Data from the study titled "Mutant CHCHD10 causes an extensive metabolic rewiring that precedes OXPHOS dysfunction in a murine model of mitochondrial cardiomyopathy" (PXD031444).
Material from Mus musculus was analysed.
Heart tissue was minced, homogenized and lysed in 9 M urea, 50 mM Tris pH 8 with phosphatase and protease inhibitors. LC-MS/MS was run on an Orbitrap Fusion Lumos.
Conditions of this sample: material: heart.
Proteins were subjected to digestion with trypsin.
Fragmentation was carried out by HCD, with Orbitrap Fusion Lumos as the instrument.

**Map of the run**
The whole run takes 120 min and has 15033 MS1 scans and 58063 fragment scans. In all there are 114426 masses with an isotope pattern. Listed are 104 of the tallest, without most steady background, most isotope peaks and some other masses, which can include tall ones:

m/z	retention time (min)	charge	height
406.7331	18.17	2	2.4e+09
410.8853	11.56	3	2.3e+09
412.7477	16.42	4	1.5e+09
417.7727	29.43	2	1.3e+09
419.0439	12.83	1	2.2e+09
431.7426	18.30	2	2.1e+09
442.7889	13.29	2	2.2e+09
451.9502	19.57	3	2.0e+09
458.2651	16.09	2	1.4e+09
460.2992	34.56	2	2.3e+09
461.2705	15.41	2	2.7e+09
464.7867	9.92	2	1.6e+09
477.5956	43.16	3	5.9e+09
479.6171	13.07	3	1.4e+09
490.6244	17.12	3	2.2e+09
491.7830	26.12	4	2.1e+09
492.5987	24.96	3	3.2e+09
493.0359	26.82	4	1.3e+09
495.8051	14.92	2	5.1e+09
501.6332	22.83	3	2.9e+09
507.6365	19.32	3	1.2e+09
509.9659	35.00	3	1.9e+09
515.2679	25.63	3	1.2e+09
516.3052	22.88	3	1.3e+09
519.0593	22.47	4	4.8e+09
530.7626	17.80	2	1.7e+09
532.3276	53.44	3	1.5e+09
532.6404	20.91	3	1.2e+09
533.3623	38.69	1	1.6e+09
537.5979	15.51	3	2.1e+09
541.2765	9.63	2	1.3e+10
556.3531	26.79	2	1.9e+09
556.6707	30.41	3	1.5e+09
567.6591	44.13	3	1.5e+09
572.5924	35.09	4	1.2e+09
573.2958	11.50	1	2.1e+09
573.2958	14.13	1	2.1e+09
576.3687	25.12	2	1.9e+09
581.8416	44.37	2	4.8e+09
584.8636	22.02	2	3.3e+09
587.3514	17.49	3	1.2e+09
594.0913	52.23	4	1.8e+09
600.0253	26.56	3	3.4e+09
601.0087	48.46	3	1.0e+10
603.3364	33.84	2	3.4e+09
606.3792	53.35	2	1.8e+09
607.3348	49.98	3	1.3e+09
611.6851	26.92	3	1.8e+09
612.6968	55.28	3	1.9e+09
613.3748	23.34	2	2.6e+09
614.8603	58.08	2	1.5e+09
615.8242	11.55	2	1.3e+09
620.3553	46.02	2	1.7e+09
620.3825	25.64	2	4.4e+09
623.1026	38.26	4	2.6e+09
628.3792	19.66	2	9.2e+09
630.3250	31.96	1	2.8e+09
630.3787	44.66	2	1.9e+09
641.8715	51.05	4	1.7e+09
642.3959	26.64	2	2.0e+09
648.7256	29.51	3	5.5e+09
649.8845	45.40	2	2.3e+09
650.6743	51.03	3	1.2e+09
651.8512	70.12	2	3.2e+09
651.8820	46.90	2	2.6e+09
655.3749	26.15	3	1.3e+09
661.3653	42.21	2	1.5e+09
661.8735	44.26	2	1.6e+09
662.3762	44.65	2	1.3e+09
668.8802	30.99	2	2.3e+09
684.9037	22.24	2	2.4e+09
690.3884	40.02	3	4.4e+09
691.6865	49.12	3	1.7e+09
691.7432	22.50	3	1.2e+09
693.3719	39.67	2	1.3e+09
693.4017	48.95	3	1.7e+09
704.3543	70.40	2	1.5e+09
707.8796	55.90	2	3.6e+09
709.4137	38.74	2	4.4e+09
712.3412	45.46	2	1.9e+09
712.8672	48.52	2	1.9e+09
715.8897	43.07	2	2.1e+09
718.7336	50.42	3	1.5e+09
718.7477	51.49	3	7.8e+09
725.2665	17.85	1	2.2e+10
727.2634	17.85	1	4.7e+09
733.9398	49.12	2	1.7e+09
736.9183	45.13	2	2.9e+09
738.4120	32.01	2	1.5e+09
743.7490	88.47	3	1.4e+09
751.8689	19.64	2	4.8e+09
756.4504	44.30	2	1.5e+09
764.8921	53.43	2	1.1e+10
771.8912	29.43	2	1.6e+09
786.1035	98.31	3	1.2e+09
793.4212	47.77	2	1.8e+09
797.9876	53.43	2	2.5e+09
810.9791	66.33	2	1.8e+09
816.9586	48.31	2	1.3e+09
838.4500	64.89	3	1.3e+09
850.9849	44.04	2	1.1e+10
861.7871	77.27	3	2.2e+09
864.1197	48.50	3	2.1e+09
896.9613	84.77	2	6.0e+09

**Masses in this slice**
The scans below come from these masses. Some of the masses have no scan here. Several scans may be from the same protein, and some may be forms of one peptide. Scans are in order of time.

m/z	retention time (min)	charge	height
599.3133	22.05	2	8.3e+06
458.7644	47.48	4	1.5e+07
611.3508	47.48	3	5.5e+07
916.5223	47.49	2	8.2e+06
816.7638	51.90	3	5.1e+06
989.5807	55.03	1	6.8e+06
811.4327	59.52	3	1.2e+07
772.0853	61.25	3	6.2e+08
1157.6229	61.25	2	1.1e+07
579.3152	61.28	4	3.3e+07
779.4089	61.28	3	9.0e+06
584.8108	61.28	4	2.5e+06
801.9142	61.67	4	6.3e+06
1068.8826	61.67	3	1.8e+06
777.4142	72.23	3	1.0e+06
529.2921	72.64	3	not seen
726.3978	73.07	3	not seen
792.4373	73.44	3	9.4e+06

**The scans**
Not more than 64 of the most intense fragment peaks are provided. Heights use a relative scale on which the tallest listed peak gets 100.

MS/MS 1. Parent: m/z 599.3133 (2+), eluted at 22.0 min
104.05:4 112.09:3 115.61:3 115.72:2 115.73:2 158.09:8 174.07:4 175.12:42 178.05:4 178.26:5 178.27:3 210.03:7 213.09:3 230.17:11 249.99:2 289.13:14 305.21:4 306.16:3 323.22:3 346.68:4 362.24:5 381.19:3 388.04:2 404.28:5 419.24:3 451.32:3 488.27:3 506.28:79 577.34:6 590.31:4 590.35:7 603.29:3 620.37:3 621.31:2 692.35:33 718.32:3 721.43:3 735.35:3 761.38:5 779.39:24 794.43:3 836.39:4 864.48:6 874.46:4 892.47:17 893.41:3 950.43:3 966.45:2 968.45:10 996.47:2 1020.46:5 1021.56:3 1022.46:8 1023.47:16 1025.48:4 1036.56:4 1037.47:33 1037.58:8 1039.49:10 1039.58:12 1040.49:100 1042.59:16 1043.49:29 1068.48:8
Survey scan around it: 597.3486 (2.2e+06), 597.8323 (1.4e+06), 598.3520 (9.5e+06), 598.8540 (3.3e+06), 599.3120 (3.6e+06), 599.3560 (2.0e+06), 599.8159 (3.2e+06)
Best candidate: [+304.2071]-GTNDSLMR
Est. probability: 99%
Peak identities: 104.05 = M immonium; 112.09 = R-NH3 immonium; 158.09 = y1-NH3; 175.12 = y1; 289.13 = y2-NH3; 305.21 = cleaved tag; 306.16 = y2; 362.24 = b1; 419.24 = y3; 488.27 = y4-H2O; 506.28 = y4; 590.31 = precursor-H2O^2; 603.29 = y5-H2O; 621.31 = y5; 692.35 = b4; 718.32 = y6-NH3; 735.35 = y6; 761.38 = b5-H2O; 779.39 = b5; 836.39 = y7; 864.48 = a6; 874.46 = b6-H2O; 892.47 = b6

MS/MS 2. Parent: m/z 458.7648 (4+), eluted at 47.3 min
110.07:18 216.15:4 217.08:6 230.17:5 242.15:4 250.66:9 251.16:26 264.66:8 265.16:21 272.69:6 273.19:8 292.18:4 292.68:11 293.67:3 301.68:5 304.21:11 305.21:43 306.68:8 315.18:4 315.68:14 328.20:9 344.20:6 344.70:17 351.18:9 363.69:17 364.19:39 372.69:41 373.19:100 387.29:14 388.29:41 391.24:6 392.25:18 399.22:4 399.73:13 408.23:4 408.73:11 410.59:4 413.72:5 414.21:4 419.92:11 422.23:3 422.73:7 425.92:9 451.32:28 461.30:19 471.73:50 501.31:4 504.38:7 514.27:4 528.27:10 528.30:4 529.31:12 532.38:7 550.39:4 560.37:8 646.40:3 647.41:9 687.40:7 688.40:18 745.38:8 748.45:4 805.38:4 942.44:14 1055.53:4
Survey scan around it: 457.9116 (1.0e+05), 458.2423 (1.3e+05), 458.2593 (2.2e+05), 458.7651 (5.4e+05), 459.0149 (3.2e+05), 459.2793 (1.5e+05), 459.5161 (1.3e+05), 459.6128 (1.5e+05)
Best candidate: HLREYQDLLNVK[+304.2071]
Est. probability: 75%
Peak identities: 110.07 = H immonium; 305.21 = cleaved tag; 414.21 = b6^2; 451.32 = y1; 471.73 = b7^2; 528.27 = b8^2; 532.38 = y2-H2O; 550.39 = y2; 647.41 = y3-NH3; 942.44 = b7; 1055.53 = b8

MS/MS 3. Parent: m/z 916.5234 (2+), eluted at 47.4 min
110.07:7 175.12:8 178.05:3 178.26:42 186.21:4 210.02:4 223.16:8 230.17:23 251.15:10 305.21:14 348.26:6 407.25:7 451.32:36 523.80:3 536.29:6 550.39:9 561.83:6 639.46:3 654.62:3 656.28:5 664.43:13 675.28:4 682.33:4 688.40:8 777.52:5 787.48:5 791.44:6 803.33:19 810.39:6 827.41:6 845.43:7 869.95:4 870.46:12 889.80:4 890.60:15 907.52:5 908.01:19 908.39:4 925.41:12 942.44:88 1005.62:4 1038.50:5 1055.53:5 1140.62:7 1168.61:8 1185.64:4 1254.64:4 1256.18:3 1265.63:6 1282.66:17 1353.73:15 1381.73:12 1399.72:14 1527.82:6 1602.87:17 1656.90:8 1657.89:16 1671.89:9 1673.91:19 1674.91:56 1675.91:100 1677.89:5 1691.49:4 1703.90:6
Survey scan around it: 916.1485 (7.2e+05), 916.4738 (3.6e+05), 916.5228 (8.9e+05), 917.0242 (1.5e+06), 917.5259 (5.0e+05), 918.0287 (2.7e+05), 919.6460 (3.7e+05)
Best candidate: HLREYQDLLNVK[+304.2071]
Est. probability: 99%
Peak identities: 110.07 = H immonium; 223.16 = a2; 251.15 = b2; 305.21 = cleaved tag; 407.25 = b3; 451.32 = y1; 536.29 = b4; 550.39 = y2; 664.43 = y3; 682.33 = b5-NH3; 777.52 = y4; 791.44 = y10^2; 810.39 = b6-NH3; 827.41 = b6; 890.60 = y5; 907.52 = precursor-H2O^2; 908.01 = precursor-NH3^2; 925.41 = b7-NH3; 942.44 = b7; 1005.62 = y6; 1038.50 = b8-NH3; 1055.53 = b8; 1140.62 = a9; 1168.61 = b9; 1265.63 = b10-NH3; 1282.66 = b10; 1353.73 = a11; 1381.73 = b11

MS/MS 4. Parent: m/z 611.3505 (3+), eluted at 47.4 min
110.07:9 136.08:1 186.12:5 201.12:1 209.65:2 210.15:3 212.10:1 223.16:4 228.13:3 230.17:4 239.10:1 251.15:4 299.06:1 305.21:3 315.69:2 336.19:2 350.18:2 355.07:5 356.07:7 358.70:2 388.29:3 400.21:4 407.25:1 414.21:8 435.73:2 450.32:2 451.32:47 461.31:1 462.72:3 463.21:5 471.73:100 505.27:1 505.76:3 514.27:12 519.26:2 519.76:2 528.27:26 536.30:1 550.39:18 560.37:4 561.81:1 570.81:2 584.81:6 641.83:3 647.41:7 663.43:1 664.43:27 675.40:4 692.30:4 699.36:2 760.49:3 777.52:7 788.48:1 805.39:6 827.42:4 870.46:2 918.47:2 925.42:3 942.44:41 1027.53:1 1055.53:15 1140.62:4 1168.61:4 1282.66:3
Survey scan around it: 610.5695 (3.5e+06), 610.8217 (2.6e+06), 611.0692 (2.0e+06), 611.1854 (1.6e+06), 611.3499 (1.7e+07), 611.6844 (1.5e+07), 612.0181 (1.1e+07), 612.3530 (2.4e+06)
Same neutral mass as scan 3, at another charge and at about the same time. Shared peaks include scan 3's b7, b8, b9, b10, y1, y2, y3 and y4.
Best candidate: HLREYQDLLNVK[+304.2071]
Est. probability: 99%
Peak identities: 110.07 = H immonium; 136.08 = Y immonium; 223.16 = a2; 228.13 = int(LN); 251.15 = b2; 305.21 = cleaved tag; 350.18 = b5^2; 407.25 = b3; 414.21 = b6^2; 451.32 = y1; 462.72 = b7-H2O^2; 463.21 = b7-NH3^2; 471.73 = b7^2; 519.26 = b4-NH3; 519.76 = b8-NH3^2; 528.27 = b8^2; 536.30 = b4; 550.39 = y2; 584.81 = b9^2; 641.83 = b10^2; 647.41 = y3-NH3; 664.43 = y3; 699.36 = b5; 760.49 = y4-NH3; 777.52 = y4; 827.42 = b6; 925.42 = b7-NH3; 942.44 = b7; 1027.53 = a8; 1055.53 = b8; 1140.62 = a9; 1168.61 = b9; 1282.66 = b10

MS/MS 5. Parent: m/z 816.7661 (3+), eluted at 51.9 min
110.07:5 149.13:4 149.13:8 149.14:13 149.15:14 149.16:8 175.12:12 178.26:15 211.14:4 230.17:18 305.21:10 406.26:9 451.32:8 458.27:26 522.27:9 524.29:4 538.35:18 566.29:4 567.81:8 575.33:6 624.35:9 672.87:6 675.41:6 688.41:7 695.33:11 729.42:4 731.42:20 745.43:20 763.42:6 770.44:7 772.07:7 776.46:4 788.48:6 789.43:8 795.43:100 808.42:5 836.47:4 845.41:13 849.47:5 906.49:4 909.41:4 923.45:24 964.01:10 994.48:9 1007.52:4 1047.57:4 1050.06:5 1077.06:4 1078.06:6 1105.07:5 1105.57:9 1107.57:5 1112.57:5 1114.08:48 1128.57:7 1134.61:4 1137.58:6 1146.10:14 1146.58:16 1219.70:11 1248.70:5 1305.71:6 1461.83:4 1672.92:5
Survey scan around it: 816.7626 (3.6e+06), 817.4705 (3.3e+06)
Best candidate: [+304.2071]-TC[+57.0215]EIDALK[+304.2071]GTNDSLM[+15.9949]R
Est. probability: 99%
Peak identities: 175.12 = y1; 305.21 = cleaved tag; 406.26 = b1; 458.27 = y4-CH4SO; 522.27 = y4; 566.29 = b2; 695.33 = b3; 731.42 = y11-CH4SO^2; 763.42 = y11^2; 770.44 = b8^2; 795.43 = precursor-CH4SO^3; 808.42 = b4; 845.41 = y8-CH4SO; 849.47 = b10^2; 906.49 = b11^2; 909.41 = y8; 923.45 = b5; 964.01 = b12^2; 994.48 = b6; 1007.52 = b13^2; 1107.57 = b7; 1128.57 = b15-H2O^2; 1137.58 = b15^2; 1461.83 = y11-CH4SO

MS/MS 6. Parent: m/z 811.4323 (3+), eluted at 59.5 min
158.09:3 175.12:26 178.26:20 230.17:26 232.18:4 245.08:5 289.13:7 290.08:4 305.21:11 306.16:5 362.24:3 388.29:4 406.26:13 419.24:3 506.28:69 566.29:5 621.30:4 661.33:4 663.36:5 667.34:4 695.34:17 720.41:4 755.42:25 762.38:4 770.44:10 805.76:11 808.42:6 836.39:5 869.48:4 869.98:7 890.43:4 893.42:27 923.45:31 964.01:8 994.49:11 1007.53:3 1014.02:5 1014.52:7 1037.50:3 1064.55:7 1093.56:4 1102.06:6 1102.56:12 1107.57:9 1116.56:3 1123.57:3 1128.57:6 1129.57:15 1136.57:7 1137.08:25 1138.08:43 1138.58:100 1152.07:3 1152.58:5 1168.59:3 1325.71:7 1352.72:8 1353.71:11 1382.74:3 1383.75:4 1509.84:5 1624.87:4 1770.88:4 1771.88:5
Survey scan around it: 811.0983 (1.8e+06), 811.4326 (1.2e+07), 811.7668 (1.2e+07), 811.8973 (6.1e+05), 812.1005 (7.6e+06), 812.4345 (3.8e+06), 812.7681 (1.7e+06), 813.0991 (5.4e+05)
Against scan 5, the neutral mass is about 16.00 Da lighter. The peaks in common include scan 5's b4, b5, b6, b7, b8^2, b12^2, b13^2 and y1. Moved by the same mass, divided by the ion's charge: scan 5's y4 to 506.28, y8 to 893.42, y11^2 to 755.42.
Best candidate: [+304.2071]-TC[+57.0215]EIDALK[+304.2071]GTNDSLMR
Est. probability: 99%
Peak identities: 158.09 = y1-NH3; 175.12 = y1; 289.13 = y2-NH3; 290.08 = int(C[+57.0215]E); 305.21 = cleaved tag; 306.16 = y2; 406.26 = b1; 419.24 = y3; 506.28 = y4; 566.29 = b2; 621.30 = y5; 663.36 = y9^2; 667.34 = a3; 695.34 = b3; 755.42 = y11^2; 770.44 = b8^2; 805.76 = precursor-NH3^3; 808.42 = b4; 836.39 = y7; 869.48 = y13^2; 869.98 = y13^2 13C; 893.42 = y8; 923.45 = b5; 964.01 = b12^2; 994.49 = b6; 1007.53 = b13^2; 1014.02 = y15^2; 1014.52 = y15^2 13C; 1107.57 = b7; 1325.71 = y9; 1509.84 = y11; 1624.87 = y12

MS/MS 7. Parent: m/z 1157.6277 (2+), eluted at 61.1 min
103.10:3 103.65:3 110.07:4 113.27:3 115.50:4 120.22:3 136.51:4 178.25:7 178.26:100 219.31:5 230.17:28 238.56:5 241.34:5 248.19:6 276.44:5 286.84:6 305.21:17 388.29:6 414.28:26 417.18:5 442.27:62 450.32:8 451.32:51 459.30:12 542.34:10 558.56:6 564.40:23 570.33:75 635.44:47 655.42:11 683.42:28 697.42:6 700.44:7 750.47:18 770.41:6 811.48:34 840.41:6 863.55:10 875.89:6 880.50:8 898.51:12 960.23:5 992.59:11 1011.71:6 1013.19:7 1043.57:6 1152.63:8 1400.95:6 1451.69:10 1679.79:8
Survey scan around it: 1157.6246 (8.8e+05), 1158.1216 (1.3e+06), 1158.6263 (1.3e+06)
Best candidate: [+304.2071]-HQIQSYTC[+57.0215]EIDALK[+304.2071]
Est. probability: 99%
Peak identities: 110.07 = H immonium; 305.21 = cleaved tag; 414.28 = a1; 442.27 = b1; 451.32 = y1; 542.34 = a2; 564.40 = y2; 570.33 = b2; 635.44 = y3; 655.42 = a3; 683.42 = b3; 750.47 = y4; 811.48 = b4; 840.41 = b11^2; 863.55 = y5; 880.50 = b5-H2O; 898.51 = b5; 992.59 = y6; 1043.57 = b6-H2O; 1152.63 = y7; 1451.69 = b9; 1679.79 = b11

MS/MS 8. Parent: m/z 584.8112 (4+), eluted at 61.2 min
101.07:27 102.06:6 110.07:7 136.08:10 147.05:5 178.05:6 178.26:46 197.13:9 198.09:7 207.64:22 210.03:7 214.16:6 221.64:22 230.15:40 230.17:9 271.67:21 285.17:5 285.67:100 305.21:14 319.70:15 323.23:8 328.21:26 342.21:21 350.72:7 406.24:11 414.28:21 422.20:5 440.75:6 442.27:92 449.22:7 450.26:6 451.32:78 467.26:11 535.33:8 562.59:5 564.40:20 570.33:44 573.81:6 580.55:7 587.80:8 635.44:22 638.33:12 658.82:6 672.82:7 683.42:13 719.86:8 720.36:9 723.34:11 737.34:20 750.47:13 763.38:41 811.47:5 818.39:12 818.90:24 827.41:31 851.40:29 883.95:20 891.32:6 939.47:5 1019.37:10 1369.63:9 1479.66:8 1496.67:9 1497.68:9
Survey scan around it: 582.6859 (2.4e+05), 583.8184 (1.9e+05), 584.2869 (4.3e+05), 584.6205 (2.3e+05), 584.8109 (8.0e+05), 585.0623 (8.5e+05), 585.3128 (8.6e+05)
Compared with scan 7, this peptide measures about 21.97 Da heavier. Recurring here: that scan's b1, b2, b3, b4, y1, y2, y3 and y4. Shifted by that mass, divided by the ion's charge: scan 7's b11^2 to 851.40.
Best candidate: [+304.2071]-HQIQSYTC[+57.0215]EIDALK[+304.2071] plus a sodium ion in place of a proton (+21.982 Da), site not determined
Est. probability: 90%
Peak identities: 101.07 = Q immonium; 110.07 = H immonium; 136.08 = Y immonium; 221.64 = b1^2; 285.67 = b2^2; 305.21 = cleaved tag; 342.21 = b3^2; 406.24 = b4^2; 414.28 = a1; 440.75 = b5-H2O^2; 442.27 = b1; 451.32 = y1; 564.40 = y2; 570.33 = b2; 580.55 = precursor-NH3^4; 587.80 = y7^2; 635.44 = y3; 638.33 = y8^2; 683.42 = b3; 719.86 = y9^2; 720.36 = y9^2 13C; 737.34 = b9^2; 750.47 = y4; 763.38 = y10^2; 811.47 = b4; 818.90 = y11-NH3^2; 827.41 = y11^2; 851.40 = b11^2; 883.95 = y12^2; 939.47 = y13-NH3^2

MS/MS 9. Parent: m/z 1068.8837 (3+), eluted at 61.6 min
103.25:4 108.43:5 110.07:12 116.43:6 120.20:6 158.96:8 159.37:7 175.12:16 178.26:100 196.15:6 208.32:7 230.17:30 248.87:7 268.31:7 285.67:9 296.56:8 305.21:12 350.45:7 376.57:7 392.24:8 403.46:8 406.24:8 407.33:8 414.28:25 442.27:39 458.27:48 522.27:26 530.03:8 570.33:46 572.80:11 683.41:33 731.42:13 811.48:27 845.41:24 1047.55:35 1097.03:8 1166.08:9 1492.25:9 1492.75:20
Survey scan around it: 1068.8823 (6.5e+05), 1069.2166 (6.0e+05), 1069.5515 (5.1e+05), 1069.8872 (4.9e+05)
Compared with scan 7, the neutral mass is about 890.39 Da heavier. Recurring here: scan 7's b1, b2, b3 and b4.
Best candidate: [+304.2071]-HQIQSYTC[+57.0215]EIDALK[+304.2071]GTNDSLM[+15.9949]R
Est. probability: 90%
Peak identities: 110.07 = H immonium; 175.12 = y1; 285.67 = b2^2; 305.21 = cleaved tag; 406.24 = b4^2; 414.28 = a1; 442.27 = b1; 458.27 = y4-CH4SO; 522.27 = y4; 570.33 = b2; 572.80 = b7-H2O^2; 683.41 = b3; 811.48 = b4; 845.41 = y8-CH4SO; 1047.55 = precursor-CH4SO^3

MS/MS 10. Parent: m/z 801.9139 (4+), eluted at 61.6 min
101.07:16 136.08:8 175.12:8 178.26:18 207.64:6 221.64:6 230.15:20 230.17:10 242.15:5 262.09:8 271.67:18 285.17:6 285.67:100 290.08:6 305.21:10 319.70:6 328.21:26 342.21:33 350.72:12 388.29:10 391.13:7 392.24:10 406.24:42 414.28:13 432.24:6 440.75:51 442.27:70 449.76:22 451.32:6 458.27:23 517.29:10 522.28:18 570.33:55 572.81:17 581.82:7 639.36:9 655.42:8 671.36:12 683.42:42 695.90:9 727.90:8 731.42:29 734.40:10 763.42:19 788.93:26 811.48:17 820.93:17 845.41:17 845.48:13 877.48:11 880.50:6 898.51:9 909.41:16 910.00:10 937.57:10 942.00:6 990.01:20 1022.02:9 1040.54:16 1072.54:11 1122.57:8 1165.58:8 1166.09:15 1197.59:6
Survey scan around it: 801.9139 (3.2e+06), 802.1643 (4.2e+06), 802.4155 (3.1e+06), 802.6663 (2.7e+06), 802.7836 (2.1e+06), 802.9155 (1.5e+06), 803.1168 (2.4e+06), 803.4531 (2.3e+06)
Same neutral mass as scan 9, at another charge and at about the same time. The peaks in common include that scan's b1, b2, b2^2, b3, b4, b4^2 and y1.
Best candidate: [+304.2071]-HQIQSYTC[+57.0215]EIDALK[+304.2071]GTNDSLM[+15.9949]R
Est. probability: 99%
Peak identities: 101.07 = Q immonium; 136.08 = Y immonium; 175.12 = y1; 221.64 = b1^2; 242.15 = int(QI); 262.09 = int(TC[+57.0215]); 285.67 = b2^2; 290.08 = int(C[+57.0215]E); 305.21 = cleaved tag; 342.21 = b3^2; 391.13 = int(TC[+57.0215]E); 406.24 = b4^2; 414.28 = a1; 440.75 = b5-H2O^2; 442.27 = b1; 449.76 = b5^2; 458.27 = y4-CH4SO; 570.33 = b2; 572.81 = b7-H2O^2; 581.82 = b7^2; 639.36 = y9-CH4SO^2; 655.42 = a3; 671.36 = y9^2; 683.42 = b3; 695.90 = y10-CH4SO^2; 727.90 = y10^2; 731.42 = y11-CH4SO^2; 763.42 = y11^2; 788.93 = y12-CH4SO^2; 811.48 = b4; 820.93 = y12^2; 845.41 = y8-CH4SO; 845.48 = y13-CH4SO^2; 877.48 = y13^2; 880.50 = b5-H2O; 898.51 = b5; 909.41 = y8; 910.00 = y14-CH4SO^2; 942.00 = y14^2; 990.01 = y15-CH4SO^2; 1022.02 = y15^2; 1040.54 = y16-CH4SO^2; 1072.54 = y16^2; 1165.58 = y18-CH4SO^2; 1166.09 = y18-CH4SO^2 13C; 1197.59 = y18^2

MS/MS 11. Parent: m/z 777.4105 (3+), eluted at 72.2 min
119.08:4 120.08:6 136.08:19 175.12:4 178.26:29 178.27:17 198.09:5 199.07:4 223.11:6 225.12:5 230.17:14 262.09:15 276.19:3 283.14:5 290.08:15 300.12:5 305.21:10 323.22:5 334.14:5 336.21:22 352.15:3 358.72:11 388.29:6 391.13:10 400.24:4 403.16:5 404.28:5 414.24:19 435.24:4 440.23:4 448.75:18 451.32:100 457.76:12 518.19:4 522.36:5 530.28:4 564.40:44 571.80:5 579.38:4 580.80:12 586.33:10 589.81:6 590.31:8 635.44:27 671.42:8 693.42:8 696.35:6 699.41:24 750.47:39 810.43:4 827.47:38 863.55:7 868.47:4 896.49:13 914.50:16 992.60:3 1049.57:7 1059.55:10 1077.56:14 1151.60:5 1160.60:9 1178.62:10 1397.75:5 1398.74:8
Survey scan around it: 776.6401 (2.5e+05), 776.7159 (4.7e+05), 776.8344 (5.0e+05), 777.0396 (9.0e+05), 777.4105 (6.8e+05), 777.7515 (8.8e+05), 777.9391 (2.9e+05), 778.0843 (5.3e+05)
Best candidate: [+304.2071]-H[+15.9949]QIQSYTC[+57.0215]EIDALK[+304.2071]
Est. probability: 40%
Peak identities: 136.08 = Y immonium; 262.09 = int(TC[+57.0215]); 290.08 = int(C[+57.0215]E); 305.21 = cleaved tag; 334.14 = int(SYT-H2O); 352.15 = int(SYT); 391.13 = int(TC[+57.0215]E); 403.16 = int(C[+57.0215]EI); 414.24 = b4^2; 448.75 = b5-H2O^2; 451.32 = y1; 457.76 = b5^2; 518.19 = int(C[+57.0215]EID); 530.28 = b6-H2O^2; 564.40 = y2; 580.80 = b7-H2O^2; 586.33 = b2; 589.81 = b7^2; 590.31 = b7^2 13C; 635.44 = y3; 671.42 = a3; 699.41 = b3; 750.47 = y4; 827.47 = b4; 863.55 = y5; 896.49 = b5-H2O; 914.50 = b5; 992.60 = y6; 1049.57 = a6; 1059.55 = b6-H2O; 1077.56 = b6; 1160.60 = b7-H2O; 1178.62 = b7

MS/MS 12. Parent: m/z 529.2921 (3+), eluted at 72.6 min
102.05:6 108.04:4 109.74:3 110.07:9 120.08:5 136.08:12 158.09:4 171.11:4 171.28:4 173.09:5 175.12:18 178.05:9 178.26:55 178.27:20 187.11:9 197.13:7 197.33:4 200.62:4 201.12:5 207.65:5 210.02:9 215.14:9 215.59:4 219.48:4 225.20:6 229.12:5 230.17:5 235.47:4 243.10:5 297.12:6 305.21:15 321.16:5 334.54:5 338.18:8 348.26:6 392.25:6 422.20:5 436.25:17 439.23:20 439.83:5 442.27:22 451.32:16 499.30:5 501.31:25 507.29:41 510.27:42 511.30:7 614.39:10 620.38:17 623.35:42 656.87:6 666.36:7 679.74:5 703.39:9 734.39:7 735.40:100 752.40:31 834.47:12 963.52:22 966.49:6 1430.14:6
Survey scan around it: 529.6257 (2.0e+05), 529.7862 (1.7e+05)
Best candidate: [+304.2071]-MALDVEIATYR
Est. probability: 99%
Peak identities: 102.05 = E immonium; 136.08 = Y immonium; 158.09 = y1-NH3; 173.09 = int(AT); 175.12 = y1; 201.12 = int(LD-CO); 229.12 = int(LD); 305.21 = cleaved tag; 321.16 = y2-NH3; 338.18 = y2; 422.20 = y3-NH3; 436.25 = b1; 439.23 = y3; 507.29 = b2; 510.27 = y4; 620.38 = b3; 623.35 = y5; 735.40 = b4; 752.40 = y6; 834.47 = b5; 963.52 = b6; 966.49 = y8

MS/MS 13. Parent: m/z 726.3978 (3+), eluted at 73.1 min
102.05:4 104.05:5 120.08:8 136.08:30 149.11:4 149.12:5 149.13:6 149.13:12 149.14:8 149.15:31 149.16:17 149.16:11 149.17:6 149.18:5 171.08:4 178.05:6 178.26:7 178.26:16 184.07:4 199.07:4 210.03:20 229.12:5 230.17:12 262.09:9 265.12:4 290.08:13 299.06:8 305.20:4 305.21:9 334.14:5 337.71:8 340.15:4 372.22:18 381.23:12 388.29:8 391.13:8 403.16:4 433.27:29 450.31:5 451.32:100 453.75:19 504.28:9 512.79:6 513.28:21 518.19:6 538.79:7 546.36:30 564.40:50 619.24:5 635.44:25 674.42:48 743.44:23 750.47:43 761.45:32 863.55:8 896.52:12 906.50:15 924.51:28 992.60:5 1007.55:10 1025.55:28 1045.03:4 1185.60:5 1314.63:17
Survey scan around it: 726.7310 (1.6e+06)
Against scan 7, the neutral mass is about 137.07 Da lighter. Recurring here: scan 7's y1, y2, y3, y4, y5 and y6. Shifted by that mass: that scan's b2 to 433.27 (b1 here), b3 to 546.36 (b2 here), b4 to 674.42 (b3 here), b5 to 761.45 (b4 here), b9 to 1314.63 (b8 here).
Best candidate: [+304.2071]-QIQSYTC[+57.0215]EIDALK[+304.2071]
Est. probability: 99%
Peak identities: 102.05 = E immonium; 136.08 = Y immonium; 229.12 = int(ID); 262.09 = int(TC[+57.0215]); 265.12 = int(YT); 290.08 = int(C[+57.0215]E); 305.21 = cleaved tag; 391.13 = int(TC[+57.0215]E); 403.16 = int(C[+57.0215]EI); 433.27 = b1; 451.32 = y1; 518.19 = int(C[+57.0215]EID); 546.36 = b2; 564.40 = y2; 635.44 = y3; 674.42 = b3; 743.44 = b4-H2O; 750.47 = y4; 761.45 = b4; 863.55 = y5; 896.52 = a5; 906.50 = b5-H2O; 924.51 = b5; 992.60 = y6; 1007.55 = b6-H2O; 1025.55 = b6; 1185.60 = b7; 1314.63 = b8

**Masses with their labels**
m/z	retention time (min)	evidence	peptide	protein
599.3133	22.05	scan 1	[+304.2071]-GTNDSLMR	Des
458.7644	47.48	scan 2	HLREYQDLLNVK[+304.2071] (uncertain)	Des (or a close relative), if the peptide is right
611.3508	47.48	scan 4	HLREYQDLLNVK[+304.2071]	Des (or a close relative)
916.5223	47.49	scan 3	HLREYQDLLNVK[+304.2071]	Des (or a close relative)
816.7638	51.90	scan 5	[+304.2071]-TC[+57.0215]EIDALK[+304.2071]GTNDSLM[+15.9949]R	Des
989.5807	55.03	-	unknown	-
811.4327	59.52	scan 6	[+304.2071]-TC[+57.0215]EIDALK[+304.2071]GTNDSLMR	Des
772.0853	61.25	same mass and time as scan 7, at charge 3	[+304.2071]-HQIQSYTC[+57.0215]EIDALK[+304.2071]	Des
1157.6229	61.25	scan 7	[+304.2071]-HQIQSYTC[+57.0215]EIDALK[+304.2071]	Des
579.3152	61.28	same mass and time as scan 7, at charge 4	[+304.2071]-HQIQSYTC[+57.0215]EIDALK[+304.2071]	Des
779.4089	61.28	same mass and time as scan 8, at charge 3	[+304.2071]-HQIQSYTC[+57.0215]EIDALK[+304.2071] plus a sodium ion in place of a proton (+21.982 Da), site not determined	Des
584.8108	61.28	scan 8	[+304.2071]-HQIQSYTC[+57.0215]EIDALK[+304.2071], carrying a sodium ion in place of a proton (+21.982 Da) at an undetermined site	Des
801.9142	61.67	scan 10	[+304.2071]-HQIQSYTC[+57.0215]EIDALK[+304.2071]GTNDSLM[+15.9949]R	Des
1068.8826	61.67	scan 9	[+304.2071]-HQIQSYTC[+57.0215]EIDALK[+304.2071]GTNDSLM[+15.9949]R	Des
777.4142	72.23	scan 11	[+304.2071]-H[+15.9949]QIQSYTC[+57.0215]EIDALK[+304.2071] (only a guess)	Des, if the peptide is right
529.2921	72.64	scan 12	[+304.2071]-MALDVEIATYR	Des
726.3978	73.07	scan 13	[+304.2071]-QIQSYTC[+57.0215]EIDALK[+304.2071]	Des
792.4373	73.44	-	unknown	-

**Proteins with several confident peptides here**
- Scans 1, 3, 4, 5, 6, 7, 8, 9, 10, 12 and 13: 7 peptides of Desmin (Des, P31001). These scans cover residues 325-346 and 383-405 of its 469 residues. 1 of the peptides could also come from a close relative. Scans 2 and 11 may belong here too.